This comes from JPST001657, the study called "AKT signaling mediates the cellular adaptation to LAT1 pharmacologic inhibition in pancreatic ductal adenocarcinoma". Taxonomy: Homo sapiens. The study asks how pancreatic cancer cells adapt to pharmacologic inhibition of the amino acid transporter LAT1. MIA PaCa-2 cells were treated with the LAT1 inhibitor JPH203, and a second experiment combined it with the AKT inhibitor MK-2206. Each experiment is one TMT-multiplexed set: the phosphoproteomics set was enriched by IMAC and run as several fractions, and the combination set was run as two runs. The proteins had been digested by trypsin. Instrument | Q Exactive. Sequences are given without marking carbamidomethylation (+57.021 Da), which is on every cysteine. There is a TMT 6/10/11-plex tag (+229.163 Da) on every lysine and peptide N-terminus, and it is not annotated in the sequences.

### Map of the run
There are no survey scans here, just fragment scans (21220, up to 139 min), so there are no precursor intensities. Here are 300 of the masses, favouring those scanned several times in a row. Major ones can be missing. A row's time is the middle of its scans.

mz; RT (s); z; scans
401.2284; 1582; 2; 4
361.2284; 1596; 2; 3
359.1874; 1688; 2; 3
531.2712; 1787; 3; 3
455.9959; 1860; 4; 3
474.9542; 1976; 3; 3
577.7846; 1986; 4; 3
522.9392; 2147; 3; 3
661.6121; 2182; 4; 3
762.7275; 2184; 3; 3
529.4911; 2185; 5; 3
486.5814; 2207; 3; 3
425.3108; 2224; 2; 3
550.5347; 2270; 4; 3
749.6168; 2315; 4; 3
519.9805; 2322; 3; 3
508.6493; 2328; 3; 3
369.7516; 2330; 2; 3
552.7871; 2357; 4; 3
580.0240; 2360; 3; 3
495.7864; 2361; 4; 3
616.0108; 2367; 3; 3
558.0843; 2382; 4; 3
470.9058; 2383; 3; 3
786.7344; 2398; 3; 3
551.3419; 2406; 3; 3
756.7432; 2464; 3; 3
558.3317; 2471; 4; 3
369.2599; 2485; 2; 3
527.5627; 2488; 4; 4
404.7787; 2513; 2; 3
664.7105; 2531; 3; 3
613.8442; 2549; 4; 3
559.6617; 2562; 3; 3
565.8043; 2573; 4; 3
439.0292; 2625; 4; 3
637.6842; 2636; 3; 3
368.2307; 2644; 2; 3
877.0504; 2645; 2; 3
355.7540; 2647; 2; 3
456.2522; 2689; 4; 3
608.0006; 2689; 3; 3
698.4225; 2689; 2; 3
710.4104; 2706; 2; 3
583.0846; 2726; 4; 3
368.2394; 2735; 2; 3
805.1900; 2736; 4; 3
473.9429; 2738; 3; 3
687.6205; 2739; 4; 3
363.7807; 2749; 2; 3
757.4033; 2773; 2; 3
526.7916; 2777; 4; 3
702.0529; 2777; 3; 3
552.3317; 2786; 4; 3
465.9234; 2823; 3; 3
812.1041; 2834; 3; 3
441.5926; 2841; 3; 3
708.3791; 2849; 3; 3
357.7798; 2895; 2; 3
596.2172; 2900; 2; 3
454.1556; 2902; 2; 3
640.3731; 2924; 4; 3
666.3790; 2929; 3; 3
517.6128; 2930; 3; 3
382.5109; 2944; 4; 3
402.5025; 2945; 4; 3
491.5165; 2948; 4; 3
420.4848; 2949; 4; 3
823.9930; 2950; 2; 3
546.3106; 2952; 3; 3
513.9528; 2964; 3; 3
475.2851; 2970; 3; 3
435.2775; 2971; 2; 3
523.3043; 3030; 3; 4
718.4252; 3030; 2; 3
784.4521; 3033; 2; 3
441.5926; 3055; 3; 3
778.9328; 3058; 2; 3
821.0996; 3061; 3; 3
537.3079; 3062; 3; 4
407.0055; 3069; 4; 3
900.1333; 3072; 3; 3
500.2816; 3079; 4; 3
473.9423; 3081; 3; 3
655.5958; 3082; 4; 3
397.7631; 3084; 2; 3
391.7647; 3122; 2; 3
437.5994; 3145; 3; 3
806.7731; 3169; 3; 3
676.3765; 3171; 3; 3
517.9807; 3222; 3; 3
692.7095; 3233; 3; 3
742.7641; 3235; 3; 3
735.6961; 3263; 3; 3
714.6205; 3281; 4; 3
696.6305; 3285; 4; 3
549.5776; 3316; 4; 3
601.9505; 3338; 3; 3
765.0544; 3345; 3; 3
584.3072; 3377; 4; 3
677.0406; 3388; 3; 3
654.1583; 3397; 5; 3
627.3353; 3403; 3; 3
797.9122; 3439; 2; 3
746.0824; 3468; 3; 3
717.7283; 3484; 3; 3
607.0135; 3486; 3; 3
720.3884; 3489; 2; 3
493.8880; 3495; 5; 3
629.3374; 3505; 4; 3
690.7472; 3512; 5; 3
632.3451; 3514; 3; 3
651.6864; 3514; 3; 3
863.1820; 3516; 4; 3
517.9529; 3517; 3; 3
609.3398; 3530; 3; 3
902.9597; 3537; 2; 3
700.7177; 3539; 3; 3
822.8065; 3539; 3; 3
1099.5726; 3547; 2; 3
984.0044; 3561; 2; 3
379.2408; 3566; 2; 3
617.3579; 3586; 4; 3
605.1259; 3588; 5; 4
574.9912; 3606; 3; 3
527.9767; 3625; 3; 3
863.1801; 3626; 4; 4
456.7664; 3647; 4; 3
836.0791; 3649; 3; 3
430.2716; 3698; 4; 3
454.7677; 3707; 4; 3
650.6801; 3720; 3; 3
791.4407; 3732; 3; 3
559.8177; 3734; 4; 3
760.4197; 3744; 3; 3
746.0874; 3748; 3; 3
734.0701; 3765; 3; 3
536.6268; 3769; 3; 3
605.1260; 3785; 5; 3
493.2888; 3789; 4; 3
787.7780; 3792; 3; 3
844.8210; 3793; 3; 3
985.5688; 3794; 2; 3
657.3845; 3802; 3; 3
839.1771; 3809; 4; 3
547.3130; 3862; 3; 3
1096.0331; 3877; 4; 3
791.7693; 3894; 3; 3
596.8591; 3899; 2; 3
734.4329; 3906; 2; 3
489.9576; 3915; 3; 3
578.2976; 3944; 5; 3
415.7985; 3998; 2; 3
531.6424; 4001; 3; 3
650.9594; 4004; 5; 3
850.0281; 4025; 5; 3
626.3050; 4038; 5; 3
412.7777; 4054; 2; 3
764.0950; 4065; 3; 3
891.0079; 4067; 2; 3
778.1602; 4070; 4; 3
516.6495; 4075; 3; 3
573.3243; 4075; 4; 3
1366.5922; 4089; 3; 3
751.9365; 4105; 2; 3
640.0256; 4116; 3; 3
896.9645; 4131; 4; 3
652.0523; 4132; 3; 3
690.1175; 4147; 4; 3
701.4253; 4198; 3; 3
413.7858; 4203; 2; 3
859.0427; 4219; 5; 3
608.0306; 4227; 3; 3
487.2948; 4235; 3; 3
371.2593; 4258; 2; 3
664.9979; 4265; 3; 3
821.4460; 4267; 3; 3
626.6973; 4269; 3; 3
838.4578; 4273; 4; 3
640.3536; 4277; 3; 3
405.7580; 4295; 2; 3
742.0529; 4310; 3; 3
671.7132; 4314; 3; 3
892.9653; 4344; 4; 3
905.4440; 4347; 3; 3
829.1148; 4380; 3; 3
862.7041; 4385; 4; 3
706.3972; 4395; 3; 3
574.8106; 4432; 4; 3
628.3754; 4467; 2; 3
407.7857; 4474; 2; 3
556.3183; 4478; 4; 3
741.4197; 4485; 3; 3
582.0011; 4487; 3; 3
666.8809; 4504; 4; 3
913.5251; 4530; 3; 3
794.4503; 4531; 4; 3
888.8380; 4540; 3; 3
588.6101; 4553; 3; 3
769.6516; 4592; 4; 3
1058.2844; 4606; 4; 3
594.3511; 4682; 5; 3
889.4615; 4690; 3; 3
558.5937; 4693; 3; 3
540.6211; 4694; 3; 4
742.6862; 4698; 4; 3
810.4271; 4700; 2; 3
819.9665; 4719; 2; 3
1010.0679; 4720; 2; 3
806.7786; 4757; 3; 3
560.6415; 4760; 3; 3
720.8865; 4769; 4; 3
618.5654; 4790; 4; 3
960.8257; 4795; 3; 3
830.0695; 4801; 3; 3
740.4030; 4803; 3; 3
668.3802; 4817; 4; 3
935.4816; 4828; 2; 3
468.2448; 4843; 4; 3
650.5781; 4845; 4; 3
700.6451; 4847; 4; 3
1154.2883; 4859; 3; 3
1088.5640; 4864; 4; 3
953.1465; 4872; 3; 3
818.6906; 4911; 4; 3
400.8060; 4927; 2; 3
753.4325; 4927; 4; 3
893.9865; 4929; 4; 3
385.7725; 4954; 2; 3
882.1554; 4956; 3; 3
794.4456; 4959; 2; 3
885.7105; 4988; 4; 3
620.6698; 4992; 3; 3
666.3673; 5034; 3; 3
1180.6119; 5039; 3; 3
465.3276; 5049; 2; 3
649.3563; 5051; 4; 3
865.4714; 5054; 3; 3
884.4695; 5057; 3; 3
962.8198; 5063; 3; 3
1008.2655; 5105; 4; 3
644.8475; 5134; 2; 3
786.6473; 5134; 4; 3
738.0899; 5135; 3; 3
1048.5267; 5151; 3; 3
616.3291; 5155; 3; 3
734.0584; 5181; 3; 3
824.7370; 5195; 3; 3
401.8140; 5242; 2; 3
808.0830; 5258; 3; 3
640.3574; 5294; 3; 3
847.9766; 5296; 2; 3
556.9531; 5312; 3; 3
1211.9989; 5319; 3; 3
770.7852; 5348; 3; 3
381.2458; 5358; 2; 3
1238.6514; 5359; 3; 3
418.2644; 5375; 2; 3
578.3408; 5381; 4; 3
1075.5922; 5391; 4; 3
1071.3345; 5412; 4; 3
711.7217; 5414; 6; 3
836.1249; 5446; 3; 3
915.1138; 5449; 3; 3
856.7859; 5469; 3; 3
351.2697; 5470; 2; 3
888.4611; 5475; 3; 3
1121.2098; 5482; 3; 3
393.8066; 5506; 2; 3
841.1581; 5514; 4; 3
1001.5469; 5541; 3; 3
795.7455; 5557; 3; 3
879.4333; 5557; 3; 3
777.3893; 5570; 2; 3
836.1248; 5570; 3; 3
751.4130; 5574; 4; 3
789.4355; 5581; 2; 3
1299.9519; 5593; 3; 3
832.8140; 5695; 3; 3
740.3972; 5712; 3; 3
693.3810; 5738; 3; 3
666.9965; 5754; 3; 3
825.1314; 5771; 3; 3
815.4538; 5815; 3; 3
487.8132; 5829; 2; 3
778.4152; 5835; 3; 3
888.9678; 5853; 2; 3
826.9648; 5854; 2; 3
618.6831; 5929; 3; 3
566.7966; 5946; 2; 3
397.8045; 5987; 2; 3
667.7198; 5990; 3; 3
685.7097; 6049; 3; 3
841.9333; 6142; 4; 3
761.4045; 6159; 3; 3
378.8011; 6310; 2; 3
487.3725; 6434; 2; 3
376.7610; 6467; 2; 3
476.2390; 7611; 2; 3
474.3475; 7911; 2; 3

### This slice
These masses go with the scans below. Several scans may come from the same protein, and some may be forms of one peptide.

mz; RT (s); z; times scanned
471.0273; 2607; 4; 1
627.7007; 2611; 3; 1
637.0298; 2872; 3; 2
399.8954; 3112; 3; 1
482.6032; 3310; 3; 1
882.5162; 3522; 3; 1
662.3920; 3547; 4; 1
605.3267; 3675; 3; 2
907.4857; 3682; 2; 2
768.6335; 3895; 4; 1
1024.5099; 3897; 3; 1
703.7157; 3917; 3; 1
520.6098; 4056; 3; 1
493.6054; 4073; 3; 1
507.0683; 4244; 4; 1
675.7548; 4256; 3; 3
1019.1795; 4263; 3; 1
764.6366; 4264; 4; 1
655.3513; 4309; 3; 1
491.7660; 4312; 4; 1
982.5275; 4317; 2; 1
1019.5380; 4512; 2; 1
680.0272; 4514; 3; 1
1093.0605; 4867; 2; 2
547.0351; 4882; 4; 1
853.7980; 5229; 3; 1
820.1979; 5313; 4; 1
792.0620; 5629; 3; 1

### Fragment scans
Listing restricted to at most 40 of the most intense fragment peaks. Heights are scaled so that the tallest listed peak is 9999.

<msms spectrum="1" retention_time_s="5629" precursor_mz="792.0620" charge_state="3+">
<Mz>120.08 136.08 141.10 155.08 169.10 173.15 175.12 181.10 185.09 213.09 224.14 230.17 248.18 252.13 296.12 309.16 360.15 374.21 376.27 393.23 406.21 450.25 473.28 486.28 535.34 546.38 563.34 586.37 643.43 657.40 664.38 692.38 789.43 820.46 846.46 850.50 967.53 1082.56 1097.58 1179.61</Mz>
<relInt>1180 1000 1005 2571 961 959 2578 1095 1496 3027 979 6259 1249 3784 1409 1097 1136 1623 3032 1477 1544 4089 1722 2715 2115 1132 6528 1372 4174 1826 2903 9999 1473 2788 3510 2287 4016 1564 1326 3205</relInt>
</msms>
ID: YGLEPGPAT[Phospho]PDFYALVAQR
Estimated probability: 99%
Labelled peaks:
120.08  imm. F
136.08  imm. Y
141.10  int. PA-CO
155.08  int. PG
169.10  int. PA
175.12  y1
185.09  int. PD-CO
213.09  int. PD
230.17  tag ion
252.13  int. PGP
360.15  int. PDF
374.21  y3
393.23  b1
450.25  b2
473.28  y4
535.34  a3
563.34  b3
586.37  y5
657.40  y6
664.38  a4
692.38  b4
789.43  b5
820.46  y7
846.46  b6
967.53  y8
1082.56  y9
1097.58  b9-H3PO4
1179.61  y10

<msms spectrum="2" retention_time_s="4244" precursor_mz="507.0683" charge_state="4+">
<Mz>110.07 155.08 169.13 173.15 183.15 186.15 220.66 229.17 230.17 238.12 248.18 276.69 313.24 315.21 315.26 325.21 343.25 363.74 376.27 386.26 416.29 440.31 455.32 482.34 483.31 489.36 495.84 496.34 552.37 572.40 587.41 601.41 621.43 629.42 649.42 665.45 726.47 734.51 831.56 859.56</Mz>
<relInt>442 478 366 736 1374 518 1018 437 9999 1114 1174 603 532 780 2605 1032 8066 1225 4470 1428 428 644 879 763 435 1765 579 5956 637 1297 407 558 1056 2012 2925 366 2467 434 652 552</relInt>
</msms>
ID: LPPPKPLPGT[Phospho]LK
Estimated probability: 99%
Labelled peaks:
155.08  int. PG
230.17  tag ion
315.21  y4-H3PO4^2+
315.26  a1
343.25  b1
363.74  y5-H3PO4^2+
376.27  y1
440.31  b2
455.32  int. PK
489.36  y2
496.34  b5^2+
552.37  int. PPK
572.40  y3-H3PO4
601.41  b7^2+
629.42  y4-H3PO4
649.42  int. PPPK
665.45  int. PKPL
726.47  y5-H3PO4
859.56  int. PPPKPL

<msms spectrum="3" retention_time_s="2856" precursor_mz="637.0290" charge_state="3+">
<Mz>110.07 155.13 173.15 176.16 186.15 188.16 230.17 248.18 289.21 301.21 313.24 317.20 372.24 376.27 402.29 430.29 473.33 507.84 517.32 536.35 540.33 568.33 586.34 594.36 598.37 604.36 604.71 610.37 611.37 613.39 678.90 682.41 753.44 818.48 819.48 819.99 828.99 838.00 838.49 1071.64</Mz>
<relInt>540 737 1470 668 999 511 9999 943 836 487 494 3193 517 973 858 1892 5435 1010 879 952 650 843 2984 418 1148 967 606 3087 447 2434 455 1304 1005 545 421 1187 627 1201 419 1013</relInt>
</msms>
ID: SLSS[Phospho]PGGPSKPK
Estimated probability: 98%
Labelled peaks:
230.17  tag ion
289.21  a1
317.20  b1
376.27  y1
402.29  a2
430.29  b2
473.33  y2
507.84  y5^2+
517.32  b3
536.35  y6^2+
586.34  b4-H3PO4
613.39  y8^2+
753.44  int. PGGPSK

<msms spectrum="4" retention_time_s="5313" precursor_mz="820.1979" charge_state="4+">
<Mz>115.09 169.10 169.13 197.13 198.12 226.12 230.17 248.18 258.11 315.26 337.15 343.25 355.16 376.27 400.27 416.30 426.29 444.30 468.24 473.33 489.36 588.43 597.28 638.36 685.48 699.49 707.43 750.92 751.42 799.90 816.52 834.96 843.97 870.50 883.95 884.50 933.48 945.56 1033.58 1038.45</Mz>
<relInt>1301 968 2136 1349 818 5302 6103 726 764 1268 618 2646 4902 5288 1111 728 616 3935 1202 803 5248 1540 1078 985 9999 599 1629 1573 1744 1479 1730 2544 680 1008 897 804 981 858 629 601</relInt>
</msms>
ID: LTPPS[Phospho]PVRSEPQPAVPQELEMPVLK
Estimated probability: 95%
Labelled peaks:
169.10  int. PA
169.13  int. PV-CO
197.13  int. PV
198.12  int. PQ-CO
226.12  int. PQ
230.17  tag ion
258.11  int. QE
315.26  a1
337.15  int. EPQ-H2O
343.25  b1
355.16  int. EPQ
376.27  y1
416.30  a2
426.29  b2-H2O
444.30  b2
468.24  int. PQEL
489.36  y2
588.43  y3
597.28  int. PQELE
638.36  b10-H3PO4^2+
685.48  y4
707.43  b5-H3PO4
750.92  b12-H3PO4^2+
751.42  b12-H3PO4^2+ isotope
799.90  b12^2+
816.52  y5
834.96  b14-H3PO4^2+
883.95  b14^2+
884.50  b15-H3PO4^2+
933.48  b15^2+
945.56  y6

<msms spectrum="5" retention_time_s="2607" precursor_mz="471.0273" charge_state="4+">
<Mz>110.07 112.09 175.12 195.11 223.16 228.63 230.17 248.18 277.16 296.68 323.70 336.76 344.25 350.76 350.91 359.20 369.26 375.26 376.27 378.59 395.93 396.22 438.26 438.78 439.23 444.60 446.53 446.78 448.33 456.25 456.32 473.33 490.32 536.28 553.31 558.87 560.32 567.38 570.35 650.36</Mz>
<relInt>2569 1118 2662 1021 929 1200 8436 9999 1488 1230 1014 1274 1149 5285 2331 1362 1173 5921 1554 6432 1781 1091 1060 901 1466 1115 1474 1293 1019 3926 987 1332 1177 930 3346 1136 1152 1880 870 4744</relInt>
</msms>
ID: LKPPRT[Phospho]PPPPSR
Estimated probability: 99%
Labelled peaks:
112.09  imm. R-NH3
175.12  y1
228.63  y4^2+
230.17  tag ion
277.16  y5^2+
350.76  b2^2+
350.91  b5^3+
359.20  y3
439.23  y4-NH3
446.53  precursor-H3PO4^4+
446.78  precursor-H3PO4^4+ isotope
456.25  y4
536.28  y5-NH3
553.31  y5
567.38  b6-H3PO4^2+
650.36  y6

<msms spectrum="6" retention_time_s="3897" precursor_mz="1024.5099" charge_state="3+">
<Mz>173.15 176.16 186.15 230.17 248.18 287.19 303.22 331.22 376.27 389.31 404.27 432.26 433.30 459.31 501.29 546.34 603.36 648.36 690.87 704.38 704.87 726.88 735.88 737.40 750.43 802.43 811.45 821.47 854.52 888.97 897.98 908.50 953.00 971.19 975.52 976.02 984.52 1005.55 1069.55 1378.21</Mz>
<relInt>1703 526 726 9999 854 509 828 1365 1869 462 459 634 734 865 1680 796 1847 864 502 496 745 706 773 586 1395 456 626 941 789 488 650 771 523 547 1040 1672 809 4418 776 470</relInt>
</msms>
ID: TTSFAES[Phospho]CKPVQQPSAFGSM[Oxidation]K
Estimated probability: 80%
Other candidates: TTS[Phospho]FAESCKPVQQPSAFGSM[Oxidation]K [10%]
The site of the modification is ambiguous.
Labelled peaks for the first candidate:
230.17  tag ion
303.22  a1
331.22  b1
376.27  y1
404.27  a2
432.26  b2
459.31  y2-CH4SO
501.29  b3-H2O
546.34  y3-CH4SO
603.36  y4-CH4SO
648.36  b4-H2O
726.88  b9-H3PO4^2+
737.40  b5
750.43  y5-CH4SO
821.47  y6-CH4SO
888.97  b12-H3PO4^2+
908.50  y7-CH4SO
953.00  b13-H3PO4^2+
1005.55  y8-CH4SO
1069.55  y8

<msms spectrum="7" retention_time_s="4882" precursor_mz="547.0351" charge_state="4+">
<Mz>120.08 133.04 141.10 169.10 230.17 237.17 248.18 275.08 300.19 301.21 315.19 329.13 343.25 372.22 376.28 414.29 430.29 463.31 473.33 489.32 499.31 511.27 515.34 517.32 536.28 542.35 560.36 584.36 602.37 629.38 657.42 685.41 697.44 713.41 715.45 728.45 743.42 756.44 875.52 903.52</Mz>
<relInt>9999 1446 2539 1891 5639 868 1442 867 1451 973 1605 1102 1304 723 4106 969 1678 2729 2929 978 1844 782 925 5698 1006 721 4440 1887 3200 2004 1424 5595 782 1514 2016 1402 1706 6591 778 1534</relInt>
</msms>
ID: LSSPAAFLPACNS[Phospho]PSK
Estimated probability: 99%
Labelled peaks:
120.08  imm. F
133.04  imm. C(cam)
141.10  int. PA-CO
169.10  int. PA
230.17  tag ion
275.08  int. CN
315.19  y4-H3PO4^2+
329.13  int. PAC
343.25  b1
372.22  y5-H3PO4^2+
376.28  y1
430.29  b2
463.31  y2
489.32  a3
499.31  b3-H2O
517.32  b3
536.28  y8-H3PO4^2+
542.35  y3-H2O
560.36  y3
629.38  y4-H3PO4
657.42  a5
685.41  b5
728.45  a6
743.42  y5-H3PO4
756.44  b6
875.52  a7
903.52  b7

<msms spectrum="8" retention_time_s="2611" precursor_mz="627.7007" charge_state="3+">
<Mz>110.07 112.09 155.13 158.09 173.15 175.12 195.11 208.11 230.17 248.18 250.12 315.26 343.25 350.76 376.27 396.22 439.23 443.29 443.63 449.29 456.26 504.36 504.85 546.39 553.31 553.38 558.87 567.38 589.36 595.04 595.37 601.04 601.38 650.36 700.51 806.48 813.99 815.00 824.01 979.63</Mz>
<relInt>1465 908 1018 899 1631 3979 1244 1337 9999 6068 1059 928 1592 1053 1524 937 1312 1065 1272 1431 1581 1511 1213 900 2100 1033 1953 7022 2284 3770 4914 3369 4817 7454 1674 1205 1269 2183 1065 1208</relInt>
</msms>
Same neutral mass as scan 5, at another charge and at about the same time. The peaks in common include that scan's b2^2+, y1, y4, y5 and y6.
ID: LKPPRT[Phospho]PPPPSR
Estimated probability: 99%
Labelled peaks:
112.09  imm. R-NH3
158.09  y1-NH3
175.12  y1
230.17  tag ion
315.26  a1
343.25  b1
350.76  b2^2+
439.23  y4-NH3
456.26  y4
553.31  y5
567.38  b6-H3PO4^2+
595.04  precursor-H3PO4^3+
595.37  precursor-H3PO4^3+ isotope
650.36  y6
700.51  b2

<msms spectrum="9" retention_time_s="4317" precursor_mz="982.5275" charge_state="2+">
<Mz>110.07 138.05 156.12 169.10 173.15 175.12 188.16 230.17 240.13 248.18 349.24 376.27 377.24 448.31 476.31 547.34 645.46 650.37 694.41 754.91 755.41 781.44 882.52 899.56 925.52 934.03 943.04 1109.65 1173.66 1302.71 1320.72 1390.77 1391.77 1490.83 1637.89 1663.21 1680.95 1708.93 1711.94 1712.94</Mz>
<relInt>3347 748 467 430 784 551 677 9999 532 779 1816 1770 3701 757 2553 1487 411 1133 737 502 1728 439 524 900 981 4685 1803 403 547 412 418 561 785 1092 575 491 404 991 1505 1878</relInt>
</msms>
ID: FVAFSGEGQS[Phospho]LRK
Estimated probability: 98%
Labelled peaks:
230.17  tag ion
349.24  a1
376.27  y1
377.24  b1
448.31  a2
476.31  b2
547.34  b3
645.46  y3
694.41  b4
781.44  b5
899.56  y6-H3PO4
1390.77  y11-H3PO4
1391.77  y11-H3PO4 isotope

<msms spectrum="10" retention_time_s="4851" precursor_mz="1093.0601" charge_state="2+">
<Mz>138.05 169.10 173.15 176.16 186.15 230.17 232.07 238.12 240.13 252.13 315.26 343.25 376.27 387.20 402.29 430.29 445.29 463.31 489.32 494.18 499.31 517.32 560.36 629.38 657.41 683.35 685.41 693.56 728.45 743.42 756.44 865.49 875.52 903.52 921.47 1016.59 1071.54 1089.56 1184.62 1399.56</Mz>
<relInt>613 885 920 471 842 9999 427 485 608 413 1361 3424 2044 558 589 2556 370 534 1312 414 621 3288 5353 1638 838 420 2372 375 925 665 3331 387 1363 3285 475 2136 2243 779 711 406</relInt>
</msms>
Same neutral mass as scan 7, in a different charge state. Shared peaks include that scan's b2, b3, b5, b6, b7, y1, y2 and y3.
ID: LSSPAAFLPACNS[Phospho]PSK
Estimated probability: 99%
Labelled peaks:
169.10  int. PA
230.17  tag ion
232.07  int. AC
240.13  int. PAA
315.26  a1
343.25  b1
376.27  y1
387.20  int. PAAF
402.29  a2
430.29  b2
445.29  y2-H2O
463.31  y2
489.32  a3
499.31  b3-H2O
517.32  b3
560.36  y3
629.38  y4-H3PO4
657.41  a5
685.41  b5
728.45  a6
743.42  y5-H3PO4
756.44  b6
875.52  a7
903.52  b7
1016.59  b8
1071.54  y8-H3PO4
1184.62  y9-H3PO4

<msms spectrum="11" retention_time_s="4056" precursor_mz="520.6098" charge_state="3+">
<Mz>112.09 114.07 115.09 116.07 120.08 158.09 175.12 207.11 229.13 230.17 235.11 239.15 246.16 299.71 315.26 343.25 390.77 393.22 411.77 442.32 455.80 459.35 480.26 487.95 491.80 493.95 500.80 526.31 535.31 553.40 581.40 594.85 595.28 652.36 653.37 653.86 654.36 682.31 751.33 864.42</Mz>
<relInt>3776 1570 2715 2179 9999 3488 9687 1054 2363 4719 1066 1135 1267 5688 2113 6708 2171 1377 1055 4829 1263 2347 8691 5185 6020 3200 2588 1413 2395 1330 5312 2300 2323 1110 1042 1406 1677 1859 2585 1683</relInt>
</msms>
ID: LVRLS[Phospho]SDSFAR
Estimated probability: 98%
Labelled peaks:
112.09  imm. R-NH3
120.08  imm. F
158.09  y1-NH3
175.12  y1
207.11  int. SF-CO
229.13  y2-NH3
230.17  tag ion
235.11  int. SF
246.16  y2
299.71  b3^2+
315.26  a1
343.25  b1
390.77  b5-H3PO4^2+
393.22  y3
442.32  b2
480.26  y4
487.95  precursor-H3PO4^3+
491.80  b7-H3PO4^2+
535.31  b8-H3PO4^2+
581.40  b3-NH3
595.28  y5
682.31  y6
751.33  y7-H3PO4
864.42  y8-H3PO4

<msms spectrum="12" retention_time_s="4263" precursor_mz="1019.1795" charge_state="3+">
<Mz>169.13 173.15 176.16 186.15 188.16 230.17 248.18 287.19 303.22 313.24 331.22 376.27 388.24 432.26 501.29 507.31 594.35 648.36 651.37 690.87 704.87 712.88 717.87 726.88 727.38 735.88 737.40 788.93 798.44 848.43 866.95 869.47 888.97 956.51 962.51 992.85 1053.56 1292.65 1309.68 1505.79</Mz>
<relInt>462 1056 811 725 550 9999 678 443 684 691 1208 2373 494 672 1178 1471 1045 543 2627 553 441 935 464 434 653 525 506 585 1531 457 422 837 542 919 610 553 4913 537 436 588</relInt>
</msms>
ID: TTSFAES[Phospho]CKPVQQPSAFGSMK
Estimated probability: 60%
Other candidates: TTS[Phospho]FAESCKPVQQPSAFGSMK [35%]
The site of the modification is ambiguous.
Labelled peaks for the first candidate:
230.17  tag ion
303.22  a1
331.22  b1
376.27  y1
432.26  b2
501.29  b3-H2O
507.31  y2
594.35  y3
648.36  b4-H2O
651.37  y4
704.87  y11^2+
726.88  b9-H3PO4^2+
727.38  b9-H3PO4^2+ isotope
737.40  b5
798.44  y5
848.43  b6-H2O
869.47  y6
888.97  b12-H3PO4^2+
956.51  y7
1053.56  y8
1292.65  y10-NH3
1309.68  y10
1505.79  y12

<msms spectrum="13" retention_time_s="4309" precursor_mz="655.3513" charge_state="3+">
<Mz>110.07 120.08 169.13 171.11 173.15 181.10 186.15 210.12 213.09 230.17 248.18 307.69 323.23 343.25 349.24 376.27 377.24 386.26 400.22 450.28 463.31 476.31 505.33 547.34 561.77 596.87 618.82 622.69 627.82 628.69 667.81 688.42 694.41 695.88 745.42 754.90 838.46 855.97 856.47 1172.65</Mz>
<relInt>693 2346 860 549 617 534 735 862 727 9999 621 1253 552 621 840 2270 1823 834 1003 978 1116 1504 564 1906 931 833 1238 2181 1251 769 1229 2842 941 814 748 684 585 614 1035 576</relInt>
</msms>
Same neutral mass as scan 9, in a different charge state and at about the same time. The peaks in common include scan 9's b1, b2, b3, b4 and y1.
ID: FVAFSGEGQS[Phospho]LRK
Estimated probability: 99%
Labelled peaks:
120.08  imm. F
230.17  tag ion
323.23  y3^2+
349.24  a1
376.27  y1
377.24  b1
450.28  y6-H3PO4^2+
476.31  b2
547.34  b3
622.69  precursor-H3PO4^3+
694.41  b4
695.88  y11-H3PO4^2+
745.42  y12-H3PO4^2+
838.46  b6
1172.65  y9-H3PO4

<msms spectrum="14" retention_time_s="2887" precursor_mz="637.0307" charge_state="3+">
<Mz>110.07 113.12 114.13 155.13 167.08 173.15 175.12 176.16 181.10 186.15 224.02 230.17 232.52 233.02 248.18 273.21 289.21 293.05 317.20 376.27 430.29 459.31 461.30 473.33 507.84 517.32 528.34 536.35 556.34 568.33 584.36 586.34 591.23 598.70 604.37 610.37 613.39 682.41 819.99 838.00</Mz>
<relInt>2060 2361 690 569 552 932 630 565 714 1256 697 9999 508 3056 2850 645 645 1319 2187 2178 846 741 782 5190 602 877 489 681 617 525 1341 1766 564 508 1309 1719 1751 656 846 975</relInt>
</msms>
The same precursor as scan 3. Shared peaks include that scan's b1, b2, b3, y1, y2, y5^2+, y6^2+ and y8^2+.
ID: SLSS[Phospho]PGGPSKPK
Estimated probability: 98%
Labelled peaks:
230.17  tag ion
289.21  a1
317.20  b1
376.27  y1
430.29  b2
459.31  y4^2+
473.33  y2
507.84  y5^2+
517.32  b3
536.35  y6^2+
586.34  b4-H3PO4
604.37  precursor-H3PO4^3+
613.39  y8^2+

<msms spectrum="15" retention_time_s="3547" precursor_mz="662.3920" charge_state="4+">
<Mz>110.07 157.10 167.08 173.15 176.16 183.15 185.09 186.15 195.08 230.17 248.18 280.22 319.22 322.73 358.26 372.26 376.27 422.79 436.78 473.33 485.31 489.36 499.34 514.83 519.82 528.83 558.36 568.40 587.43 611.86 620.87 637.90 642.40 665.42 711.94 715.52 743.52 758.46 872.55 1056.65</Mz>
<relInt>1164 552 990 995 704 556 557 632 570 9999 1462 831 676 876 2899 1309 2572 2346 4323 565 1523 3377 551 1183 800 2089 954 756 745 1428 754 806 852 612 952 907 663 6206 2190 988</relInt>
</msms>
ID: KGVEPSPS[Phospho]PIKPGDIK isolated at M+1
Estimated probability: 95%
Labelled peaks:
157.10  int. GV
167.08  int. PS-H2O
185.09  int. PS
230.17  tag ion
322.73  b2^2+
358.26  y1-H2O
372.26  b3^2+
376.27  y1
436.78  b4^2+
485.31  b5^2+
489.36  y2
519.82  b6-H2O^2+
528.83  b6^2+
558.36  y6^2+
568.40  int. PIK
587.43  b1
611.86  b8-H3PO4^2+
715.52  a3
743.52  b3
758.46  y5
872.55  b4
1056.65  b6

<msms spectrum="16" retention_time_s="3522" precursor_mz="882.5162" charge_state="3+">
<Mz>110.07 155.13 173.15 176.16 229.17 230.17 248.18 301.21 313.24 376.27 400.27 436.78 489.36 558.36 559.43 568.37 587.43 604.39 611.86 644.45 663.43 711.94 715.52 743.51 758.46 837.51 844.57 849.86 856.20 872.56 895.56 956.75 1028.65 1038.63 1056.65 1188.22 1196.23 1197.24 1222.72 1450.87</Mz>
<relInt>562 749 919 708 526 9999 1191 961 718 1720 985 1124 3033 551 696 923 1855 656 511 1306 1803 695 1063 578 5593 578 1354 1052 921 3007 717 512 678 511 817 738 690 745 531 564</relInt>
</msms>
ID: KGVEPSPS[Phospho]PIKPGDIK
Estimated probability: 90%
Other candidates: KGVEPS[Phospho]PSPIKPGDIK [5%]
The site of the modification is ambiguous.
Labelled peaks for the first candidate:
230.17  tag ion
376.27  y1
436.78  b4^2+
489.36  y2
558.36  y6^2+
559.43  a1
587.43  b1
604.39  y3
611.86  b8-H3PO4^2+
644.45  b2
663.43  y8^2+
715.52  a3
743.51  b3
758.46  y5
837.51  int. PIKPGD
844.57  a4
849.86  precursor-H3PO4^3+
872.56  b4
895.56  b11-H3PO4^2+
1028.65  a6
1038.63  b6-H2O
1056.65  b6
1222.72  b8-H3PO4

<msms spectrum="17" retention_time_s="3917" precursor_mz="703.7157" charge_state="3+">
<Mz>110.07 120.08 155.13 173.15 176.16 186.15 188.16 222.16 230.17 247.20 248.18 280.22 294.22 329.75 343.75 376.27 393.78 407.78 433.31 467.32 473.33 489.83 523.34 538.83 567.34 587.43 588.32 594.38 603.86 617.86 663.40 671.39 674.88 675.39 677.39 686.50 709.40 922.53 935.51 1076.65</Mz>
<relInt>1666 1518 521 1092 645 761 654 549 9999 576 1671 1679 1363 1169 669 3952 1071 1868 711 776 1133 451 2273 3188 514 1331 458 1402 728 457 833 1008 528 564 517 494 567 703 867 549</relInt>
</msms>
ID: KVQFDGTNS[Phospho]AFK
Estimated probability: 99%
Labelled peaks:
120.08  imm. F
230.17  tag ion
294.22  b1^2+
343.75  b2^2+
376.27  y1
407.78  b3^2+
523.34  y2
538.83  b5^2+
567.34  b6^2+
587.43  b1
594.38  y3
617.86  b7^2+
663.40  y4-H3PO4
674.88  b8^2+
675.39  b8^2+ isotope
686.50  b2
709.40  b9-H3PO4^2+
935.51  y7-H3PO4
1076.65  b5

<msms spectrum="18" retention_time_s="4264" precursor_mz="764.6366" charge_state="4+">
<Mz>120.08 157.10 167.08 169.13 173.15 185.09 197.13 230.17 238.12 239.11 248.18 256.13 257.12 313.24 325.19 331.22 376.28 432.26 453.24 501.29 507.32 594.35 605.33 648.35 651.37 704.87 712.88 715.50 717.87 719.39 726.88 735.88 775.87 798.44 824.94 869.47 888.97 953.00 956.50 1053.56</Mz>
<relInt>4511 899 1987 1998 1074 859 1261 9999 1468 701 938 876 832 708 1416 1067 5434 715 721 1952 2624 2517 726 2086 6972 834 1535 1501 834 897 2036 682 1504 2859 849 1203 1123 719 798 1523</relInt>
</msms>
ID: TTS[Phospho]FAESCKPVQQPSAFGSMK
Estimated probability: 90%
Labelled peaks:
120.08  imm. F
157.10  int. PS-CO
167.08  int. PS-H2O
169.13  int. PV-CO
185.09  int. PS
197.13  int. PV
230.17  tag ion
238.12  int. PSA-H2O
256.13  int. PSA
257.12  int. QQ
325.19  int. PVQ
331.22  b1
376.28  y1
432.26  b2
453.24  int. PVQQ
501.29  b3-H3PO4
507.32  y2
594.35  y3
605.33  int. SCK
648.35  b4-H3PO4
651.37  y4
719.39  b5-H3PO4
726.88  b9-H3PO4^2+
775.87  b9^2+
798.44  y5
824.94  b11-H3PO4^2+
869.47  y6
888.97  b12-H3PO4^2+
953.00  b13-H3PO4^2+
956.50  y7
1053.56  y8

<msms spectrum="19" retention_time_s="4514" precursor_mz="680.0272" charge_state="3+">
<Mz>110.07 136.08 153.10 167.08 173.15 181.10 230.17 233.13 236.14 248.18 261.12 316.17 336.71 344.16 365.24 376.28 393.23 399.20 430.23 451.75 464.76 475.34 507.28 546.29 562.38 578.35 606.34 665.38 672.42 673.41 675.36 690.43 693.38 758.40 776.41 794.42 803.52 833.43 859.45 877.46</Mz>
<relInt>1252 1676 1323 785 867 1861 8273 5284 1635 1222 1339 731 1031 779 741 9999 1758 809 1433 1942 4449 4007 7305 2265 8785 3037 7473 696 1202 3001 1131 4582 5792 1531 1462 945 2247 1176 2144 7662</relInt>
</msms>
ID: YNVSTT[Phospho]PYLQSVK
Estimated probability: 95%
Labelled peaks:
136.08  imm. Y
230.17  tag ion
233.13  int. PY-CO
261.12  int. PY
336.71  y4-H2O^2+
365.24  a1
376.28  y1
393.23  b1
475.34  y2
507.28  b2
562.38  y3
578.35  a3
606.34  b3
665.38  a4
672.42  y4-H2O
673.41  y4-NH3
675.36  b4-H2O
690.43  y4
693.38  b4
776.41  b5-H2O
794.42  b5
803.52  y5
877.46  b6-H3PO4

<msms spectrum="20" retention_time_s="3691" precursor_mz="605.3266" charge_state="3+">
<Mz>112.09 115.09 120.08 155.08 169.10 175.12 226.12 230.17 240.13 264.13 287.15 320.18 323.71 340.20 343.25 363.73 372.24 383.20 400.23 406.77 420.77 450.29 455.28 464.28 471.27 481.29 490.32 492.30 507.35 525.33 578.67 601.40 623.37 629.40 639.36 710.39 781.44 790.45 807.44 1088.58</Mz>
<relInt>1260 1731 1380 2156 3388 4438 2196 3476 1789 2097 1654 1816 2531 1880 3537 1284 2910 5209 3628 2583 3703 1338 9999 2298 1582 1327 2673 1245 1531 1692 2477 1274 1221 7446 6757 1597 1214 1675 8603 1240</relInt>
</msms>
ID: LFRPPS[Phospho]PAPAAPGAR
Estimated probability: 99%
Labelled peaks:
112.09  imm. R-NH3
120.08  imm. F
155.08  int. PG
169.10  int. PA
175.12  y1
226.12  int. APG
230.17  tag ion
240.13  int. APA
320.18  y7^2+
323.71  b3^2+
343.25  b1
363.73  b4-NH3^2+
372.24  b4^2+
383.20  y4-NH3
400.23  y4
420.77  b5^2+
455.28  b6-H3PO4^2+
471.27  y5
490.32  b2
623.37  b10-H3PO4^2+
629.40  b3-NH3
639.36  y7
710.39  y8
807.44  y9

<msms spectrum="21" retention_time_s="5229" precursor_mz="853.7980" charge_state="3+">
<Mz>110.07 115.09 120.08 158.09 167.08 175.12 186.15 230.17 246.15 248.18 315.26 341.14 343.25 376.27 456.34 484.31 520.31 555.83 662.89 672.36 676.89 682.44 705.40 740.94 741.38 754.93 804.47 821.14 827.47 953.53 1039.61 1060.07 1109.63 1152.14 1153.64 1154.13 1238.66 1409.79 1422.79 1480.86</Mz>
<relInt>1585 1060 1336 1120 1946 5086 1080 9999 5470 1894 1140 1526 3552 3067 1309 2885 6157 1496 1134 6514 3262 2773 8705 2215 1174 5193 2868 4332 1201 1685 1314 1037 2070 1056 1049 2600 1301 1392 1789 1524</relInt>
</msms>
ID: LLSRPQDALEGVVLS[Phospho]PSLEAR
Estimated probability: 99%
Labelled peaks:
158.09  y1-NH3
175.12  y1
230.17  tag ion
246.15  y2
315.26  a1
341.14  int. PQD
343.25  b1
456.34  b2
520.31  b7^2+
555.83  b8^2+
672.36  y6
676.89  b10^2+
682.44  b4-NH3
705.40  b11^2+
741.38  y7-H3PO4
754.93  b12^2+
804.47  b13^2+
821.14  precursor-H3PO4^3+
953.53  y9-H3PO4
1039.61  b7
1060.07  y20-H3PO4^2+
1109.63  y11-H3PO4
1238.66  y12-H3PO4
1409.79  b11
1422.79  y14-H3PO4

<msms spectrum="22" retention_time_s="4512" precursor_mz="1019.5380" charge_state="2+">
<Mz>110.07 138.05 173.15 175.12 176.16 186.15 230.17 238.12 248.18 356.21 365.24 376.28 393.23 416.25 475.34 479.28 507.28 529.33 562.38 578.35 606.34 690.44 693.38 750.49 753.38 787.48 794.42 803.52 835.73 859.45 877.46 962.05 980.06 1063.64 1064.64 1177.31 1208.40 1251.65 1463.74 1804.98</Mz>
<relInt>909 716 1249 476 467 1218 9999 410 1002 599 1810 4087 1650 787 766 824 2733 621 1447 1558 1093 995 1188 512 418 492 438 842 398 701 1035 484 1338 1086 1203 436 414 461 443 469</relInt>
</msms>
Same neutral mass as scan 19, at another charge and at about the same time. The peaks in common include scan 19's b3, b4, b5, y1, y2, y3, y4 and y5.
ID: YNVSTT[Phospho]PYLQSVK
Estimated probability: 95%
Labelled peaks:
230.17  tag ion
365.24  a1
376.28  y1
393.23  b1
475.34  y2
479.28  a2
507.28  b2
562.38  y3
578.35  a3
606.34  b3
690.44  y4
693.38  b4
794.42  b5
803.52  y5
877.46  b6-H3PO4
1063.64  y7
1064.64  y7 isotope

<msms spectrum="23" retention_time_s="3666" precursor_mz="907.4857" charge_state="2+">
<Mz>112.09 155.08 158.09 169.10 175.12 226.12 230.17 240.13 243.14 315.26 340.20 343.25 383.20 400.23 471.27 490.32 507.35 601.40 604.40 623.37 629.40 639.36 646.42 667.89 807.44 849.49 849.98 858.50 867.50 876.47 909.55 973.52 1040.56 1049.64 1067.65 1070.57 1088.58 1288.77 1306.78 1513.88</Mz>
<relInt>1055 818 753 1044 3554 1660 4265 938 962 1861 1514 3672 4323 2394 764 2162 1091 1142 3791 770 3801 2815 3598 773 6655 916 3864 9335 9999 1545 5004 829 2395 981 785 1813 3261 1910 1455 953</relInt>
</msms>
The same neutral mass as scan 20, at another charge and at about the same time. Shared peaks include scan 20's b1, b2, y1, y4, y5, y7 and y9.
ID: LFRPPS[Phospho]PAPAAPGAR
Estimated probability: 99%
Labelled peaks:
112.09  imm. R-NH3
155.08  int. PG
158.09  y1-NH3
169.10  int. PA
175.12  y1
226.12  int. APG
230.17  tag ion
240.13  int. APA
315.26  a1
343.25  b1
383.20  y4-NH3
400.23  y4
471.27  y5
490.32  b2
623.37  b10-H3PO4^2+
629.40  b3-NH3
639.36  y7
646.42  b3
807.44  y9
858.50  precursor-H3PO4^2+
876.47  y10-H3PO4
909.55  b6-H3PO4
973.52  y11-H3PO4
1070.57  y12-H3PO4

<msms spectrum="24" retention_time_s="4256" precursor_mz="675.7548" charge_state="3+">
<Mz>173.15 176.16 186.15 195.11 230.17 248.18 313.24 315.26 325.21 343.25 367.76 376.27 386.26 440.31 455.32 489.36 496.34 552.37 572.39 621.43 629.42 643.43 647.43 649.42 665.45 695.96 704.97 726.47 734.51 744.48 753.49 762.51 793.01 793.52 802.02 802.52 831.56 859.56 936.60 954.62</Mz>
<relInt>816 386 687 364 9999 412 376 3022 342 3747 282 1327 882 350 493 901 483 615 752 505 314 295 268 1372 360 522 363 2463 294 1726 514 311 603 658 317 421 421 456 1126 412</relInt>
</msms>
The same neutral mass as scan 2, at another charge and at about the same time. Shared peaks include that scan's b1, b2, b5^2+, y1 and y2.
ID: LPPPKPLPGT[Phospho]LK
Estimated probability: 99%
Labelled peaks:
195.11  int. PP
230.17  tag ion
315.26  a1
343.25  b1
376.27  y1
440.31  b2
455.32  int. PK
489.36  y2
496.34  b5^2+
552.37  int. PPK
572.39  y3-H3PO4
629.42  y4-H3PO4
647.43  y8-H3PO4^2+
649.42  int. PPPK
665.45  int. PKPL
695.96  y9-H3PO4^2+
726.47  y5-H3PO4
744.48  y10-H3PO4^2+
762.51  int. PPKPL
793.01  y11-H3PO4^2+
793.52  y11-H3PO4^2+ isotope
859.56  int. PPPKPL
936.60  y7-H3PO4

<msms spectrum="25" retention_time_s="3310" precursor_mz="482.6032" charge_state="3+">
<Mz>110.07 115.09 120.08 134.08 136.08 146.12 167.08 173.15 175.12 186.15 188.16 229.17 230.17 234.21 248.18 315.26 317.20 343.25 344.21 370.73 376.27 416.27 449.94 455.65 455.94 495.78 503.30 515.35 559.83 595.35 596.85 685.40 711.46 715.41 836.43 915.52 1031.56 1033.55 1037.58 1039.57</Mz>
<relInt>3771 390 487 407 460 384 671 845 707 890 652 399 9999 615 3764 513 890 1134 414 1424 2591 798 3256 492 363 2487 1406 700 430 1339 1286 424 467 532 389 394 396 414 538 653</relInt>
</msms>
ID: SVSLS[Phospho]MRK
Estimated probability: 70%
Labelled peaks:
230.17  tag ion
317.20  b1
376.27  y1
416.27  b2
449.94  precursor-H3PO4^3+
503.30  b3
515.35  y2-NH3
685.40  b5-H3PO4

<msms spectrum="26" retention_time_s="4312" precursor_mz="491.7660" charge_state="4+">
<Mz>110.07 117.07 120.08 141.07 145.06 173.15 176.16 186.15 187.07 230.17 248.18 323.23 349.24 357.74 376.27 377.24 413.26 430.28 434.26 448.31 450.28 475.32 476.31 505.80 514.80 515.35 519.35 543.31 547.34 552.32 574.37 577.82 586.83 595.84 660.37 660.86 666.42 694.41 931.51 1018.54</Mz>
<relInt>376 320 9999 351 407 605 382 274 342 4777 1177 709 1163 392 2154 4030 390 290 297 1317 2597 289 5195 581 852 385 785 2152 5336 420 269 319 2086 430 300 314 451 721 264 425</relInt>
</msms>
Same neutral mass as scan 13, in a different charge state and at about the same time. The peaks in common include that scan's b1, b2, b3, b4, y1 and y3^2+.
ID: FVAFSGEGQS[Phospho]LRK
Estimated probability: 99%
Labelled peaks:
117.07  int. SG-CO
120.08  imm. F
145.06  int. SG
187.07  int. GE
230.17  tag ion
323.23  y3^2+
349.24  a1
357.74  y4-H3PO4^2+
376.27  y1
377.24  b1
448.31  a2
450.28  y6-H3PO4^2+
476.31  b2
514.80  y7-H3PO4^2+
515.35  y2-NH3
519.35  a3
543.31  y8-H3PO4^2+
547.34  b3
586.83  y9-H3PO4^2+
660.37  y10-H3PO4^2+
660.86  y10-H3PO4^2+ isotope
666.42  a4
694.41  b4

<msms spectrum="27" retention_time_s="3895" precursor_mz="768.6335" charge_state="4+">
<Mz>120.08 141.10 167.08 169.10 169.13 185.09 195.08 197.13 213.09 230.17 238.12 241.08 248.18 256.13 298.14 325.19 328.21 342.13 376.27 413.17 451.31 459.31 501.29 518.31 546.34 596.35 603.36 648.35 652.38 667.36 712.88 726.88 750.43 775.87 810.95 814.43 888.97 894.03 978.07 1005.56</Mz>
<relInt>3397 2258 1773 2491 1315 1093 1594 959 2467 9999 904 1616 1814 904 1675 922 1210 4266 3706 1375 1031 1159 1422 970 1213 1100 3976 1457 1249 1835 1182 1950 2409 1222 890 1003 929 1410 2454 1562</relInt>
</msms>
ID: TTS[Phospho]FAESCKPVQQPSAFGSM[Oxidation]K
Estimated probability: 35%
Other candidates: TT[Phospho]SFAESCKPVQQPSAFGSM[Oxidation]K [25%]; T[Phospho]TSFAESCKPVQQPSAFGSM[Oxidation]K [20%]; TTSFAES[Phospho]CKPVQQPSAFGSM[Oxidation]K [10%]
The site of the modification is ambiguous.
Labelled peaks for the first candidate:
120.08  imm. F
230.17  tag ion
238.12  int. PSA-H2O
256.13  int. PSA
325.19  int. PVQ
376.27  y1
459.31  y2-CH4SO
501.29  b3-H3PO4
546.34  y3-CH4SO
603.36  y4-CH4SO
648.35  b4-H3PO4
667.36  y4
726.88  b9-H3PO4^2+
750.43  y5-CH4SO
775.87  b9^2+
814.43  y5
888.97  b12-H3PO4^2+
1005.56  y8-CH4SO

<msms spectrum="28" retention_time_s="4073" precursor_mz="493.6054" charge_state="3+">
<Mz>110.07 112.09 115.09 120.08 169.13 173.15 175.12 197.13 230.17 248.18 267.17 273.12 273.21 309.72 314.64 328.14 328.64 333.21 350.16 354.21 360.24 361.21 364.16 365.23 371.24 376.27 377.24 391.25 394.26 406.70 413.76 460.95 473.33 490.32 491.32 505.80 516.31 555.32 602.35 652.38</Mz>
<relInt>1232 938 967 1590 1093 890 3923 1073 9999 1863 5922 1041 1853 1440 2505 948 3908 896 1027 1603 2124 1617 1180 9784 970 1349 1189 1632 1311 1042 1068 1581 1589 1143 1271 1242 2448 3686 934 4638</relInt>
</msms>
ID: FRLT[Phospho]PPSPVR
Estimated probability: 99%
Labelled peaks:
112.09  imm. R-NH3
120.08  imm. F
169.13  int. PV-CO
175.12  y1
197.13  int. PV
230.17  tag ion
267.17  b2^2+
354.21  y3-NH3
365.23  b4-H3PO4^2+
371.24  y3
377.24  b1
413.76  b5-H3PO4^2+
460.95  precursor-H3PO4^3+
505.80  b7-H3PO4^2+
516.31  b2-NH3
555.32  y5
652.38  y6

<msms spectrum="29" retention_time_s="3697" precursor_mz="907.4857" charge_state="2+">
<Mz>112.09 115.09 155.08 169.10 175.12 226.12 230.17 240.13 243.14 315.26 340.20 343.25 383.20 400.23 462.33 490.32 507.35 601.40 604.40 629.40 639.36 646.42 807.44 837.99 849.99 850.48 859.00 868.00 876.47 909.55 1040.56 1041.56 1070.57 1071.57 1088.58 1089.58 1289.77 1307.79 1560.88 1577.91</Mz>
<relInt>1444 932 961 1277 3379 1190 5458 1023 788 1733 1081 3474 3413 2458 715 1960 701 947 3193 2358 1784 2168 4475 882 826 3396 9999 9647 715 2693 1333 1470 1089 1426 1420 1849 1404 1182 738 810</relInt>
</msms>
The same precursor as scan 23. The peaks in common include that scan's b1, b2, b3, y1, y4, y7 and y9.
ID: LFRPPS[Phospho]PAPAAPGAR
Estimated probability: 99%
Labelled peaks:
112.09  imm. R-NH3
175.12  y1
226.12  int. APG
230.17  tag ion
240.13  int. APA
315.26  a1
343.25  b1
383.20  y4-NH3
400.23  y4
462.33  a2
490.32  b2
629.40  b3-NH3
639.36  y7
646.42  b3
807.44  y9
876.47  y10-H3PO4
909.55  b6-H3PO4
1070.57  y12-H3PO4
1071.57  y12-H3PO4 isotope

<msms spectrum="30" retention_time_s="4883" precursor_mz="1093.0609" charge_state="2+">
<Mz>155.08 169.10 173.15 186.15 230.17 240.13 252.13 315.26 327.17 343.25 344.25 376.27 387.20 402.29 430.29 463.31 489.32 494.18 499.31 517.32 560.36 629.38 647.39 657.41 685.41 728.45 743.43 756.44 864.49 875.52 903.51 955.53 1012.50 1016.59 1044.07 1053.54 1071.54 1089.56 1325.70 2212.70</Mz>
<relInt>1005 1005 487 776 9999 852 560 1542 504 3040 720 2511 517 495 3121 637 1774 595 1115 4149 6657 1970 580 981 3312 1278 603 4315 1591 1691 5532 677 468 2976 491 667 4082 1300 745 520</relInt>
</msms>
Same precursor as scan 10. Recurring here: that scan's b3, b5, b6, b7, b8, y1, y2 and y3.
ID: LSSPAAFLPACNS[Phospho]PSK
Estimated probability: 99%
Labelled peaks:
169.10  int. PA
230.17  tag ion
240.13  int. PAA
315.26  a1
327.17  int. SPAA
343.25  b1
376.27  y1
387.20  int. PAAF
402.29  a2
430.29  b2
463.31  y2
489.32  a3
499.31  b3-H2O
517.32  b3
560.36  y3
629.38  y4-H3PO4
657.41  a5
685.41  b5
728.45  a6
743.43  y5-H3PO4
756.44  b6
875.52  a7
903.51  b7
1016.59  b8
1044.07  precursor-H3PO4^2+
1071.54  y8-H3PO4

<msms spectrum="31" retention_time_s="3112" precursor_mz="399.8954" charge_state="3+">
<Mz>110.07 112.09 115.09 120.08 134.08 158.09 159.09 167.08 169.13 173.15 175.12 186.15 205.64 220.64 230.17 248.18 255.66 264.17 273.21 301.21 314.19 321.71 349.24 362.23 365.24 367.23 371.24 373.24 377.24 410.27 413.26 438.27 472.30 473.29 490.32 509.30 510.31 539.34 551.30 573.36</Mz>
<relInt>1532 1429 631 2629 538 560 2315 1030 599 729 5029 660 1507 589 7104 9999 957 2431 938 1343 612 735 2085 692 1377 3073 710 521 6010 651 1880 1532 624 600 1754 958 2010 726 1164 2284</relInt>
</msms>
ID: FLT[Phospho]PVRR
Estimated probability: 90%
Other candidates: FIT[Phospho]PVRR [10%]
Leucine and isoleucine cannot be told apart here.
Labelled peaks for the first candidate:
112.09  imm. R-NH3
120.08  imm. F
158.09  y1-NH3
175.12  y1
230.17  tag ion
255.66  y4-NH3^2+
264.17  y4^2+
314.19  y2-NH3
349.24  a1
362.23  y6-H3PO4^2+
367.23  precursor-H3PO4^3+
377.24  b1
413.26  y3-NH3
490.32  b2
510.31  y4-NH3
573.36  b3-H3PO4

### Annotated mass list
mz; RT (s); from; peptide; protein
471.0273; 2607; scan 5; LKPPRT[Phospho]PPPPSR; KSR1
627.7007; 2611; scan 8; LKPPRT[Phospho]PPPPSR; KSR1
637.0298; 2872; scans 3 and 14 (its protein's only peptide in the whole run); SLSS[Phospho]PGGPSKPK; ASPSCR1 (rests on one peptide)
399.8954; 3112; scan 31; FLT[Phospho]PVRR; CKAP2 (or a close relative)
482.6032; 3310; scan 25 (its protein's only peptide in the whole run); SVSLS[Phospho]MRK (uncertain); BNIP3L, if the peptide is right (rests on one peptide)
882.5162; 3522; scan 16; KGVEPSPS[Phospho]PIKPGDIK (site uncertain); UFD1
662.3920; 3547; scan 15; KGVEPSPS[Phospho]PIKPGDIK isolated at M+1; UFD1
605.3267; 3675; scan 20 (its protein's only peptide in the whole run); LFRPPS[Phospho]PAPAAPGAR; YRDC (rests on one peptide)
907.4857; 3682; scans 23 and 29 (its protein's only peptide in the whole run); LFRPPS[Phospho]PAPAAPGAR; YRDC (rests on one peptide)
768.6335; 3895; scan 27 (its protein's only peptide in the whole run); TTS[Phospho]FAESCKPVQQPSAFGSM[Oxidation]K (site uncertain); GSK3B (rests on one peptide)
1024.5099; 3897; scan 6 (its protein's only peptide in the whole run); TTSFAES[Phospho]CKPVQQPSAFGSM[Oxidation]K (site uncertain); GSK3B (rests on one peptide)
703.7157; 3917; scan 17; KVQFDGTNS[Phospho]AFK; CKAP2
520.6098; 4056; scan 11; LVRLS[Phospho]SDSFAR; BCL2L12
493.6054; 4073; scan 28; FRLT[Phospho]PPSPVR; PPP1R35
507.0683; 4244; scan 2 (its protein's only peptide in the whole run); LPPPKPLPGT[Phospho]LK; ADAM10 (rests on one peptide)
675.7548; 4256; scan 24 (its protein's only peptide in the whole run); LPPPKPLPGT[Phospho]LK; ADAM10 (rests on one peptide)
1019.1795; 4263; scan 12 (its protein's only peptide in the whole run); TTSFAES[Phospho]CKPVQQPSAFGSMK (site uncertain); GSK3B (rests on one peptide)
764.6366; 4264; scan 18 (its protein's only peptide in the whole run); TTS[Phospho]FAESCKPVQQPSAFGSMK; GSK3B (rests on one peptide)
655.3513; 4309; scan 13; FVAFSGEGQS[Phospho]LRK; UFD1
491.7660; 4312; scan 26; FVAFSGEGQS[Phospho]LRK; UFD1
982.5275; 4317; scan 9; FVAFSGEGQS[Phospho]LRK; UFD1
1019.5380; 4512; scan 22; YNVSTT[Phospho]PYLQSVK; CKAP2
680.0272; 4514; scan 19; YNVSTT[Phospho]PYLQSVK; CKAP2
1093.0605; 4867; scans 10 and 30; LSSPAAFLPACNS[Phospho]PSK; C2CD5
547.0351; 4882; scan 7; LSSPAAFLPACNS[Phospho]PSK; C2CD5
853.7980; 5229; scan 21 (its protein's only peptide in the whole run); LLSRPQDALEGVVLS[Phospho]PSLEAR; ATAD3A (rests on one peptide)
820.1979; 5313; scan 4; LTPPS[Phospho]PVRSEPQPAVPQELEMPVLK; PPP1R35
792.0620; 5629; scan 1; YGLEPGPAT[Phospho]PDFYALVAQR; BCL2L12

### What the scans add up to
- Scans 1 and 11: 2 peptides of Bcl-2-like protein 12 (BCL2L12, Q9HB09). These scans cover residues 79-97 and 154-164 of its 250 residues.
- Scans 4 and 28: 2 peptides of Protein phosphatase 1 regulatory subunit 35 (PPP1R35, Q8TAP8). These scans cover residues 81-107 of its 253 residues.
- Scans 9, 13, 15, 16 and 26: 2 peptides of Ubiquitin recognition factor in ER-associated degradation protein 1 (UFD1, Q92890). These scans cover residues 240-255 and 290-302 of its 307 residues.
- Scans 17, 19, 22 and 31: 3 peptides of Cytoskeleton-associated protein 2 (CKAP2, Q8WWK9). These scans cover residues 592-604, 606-617 and 621-627 of its 683 residues. 1 of the peptides could also come from a close relative.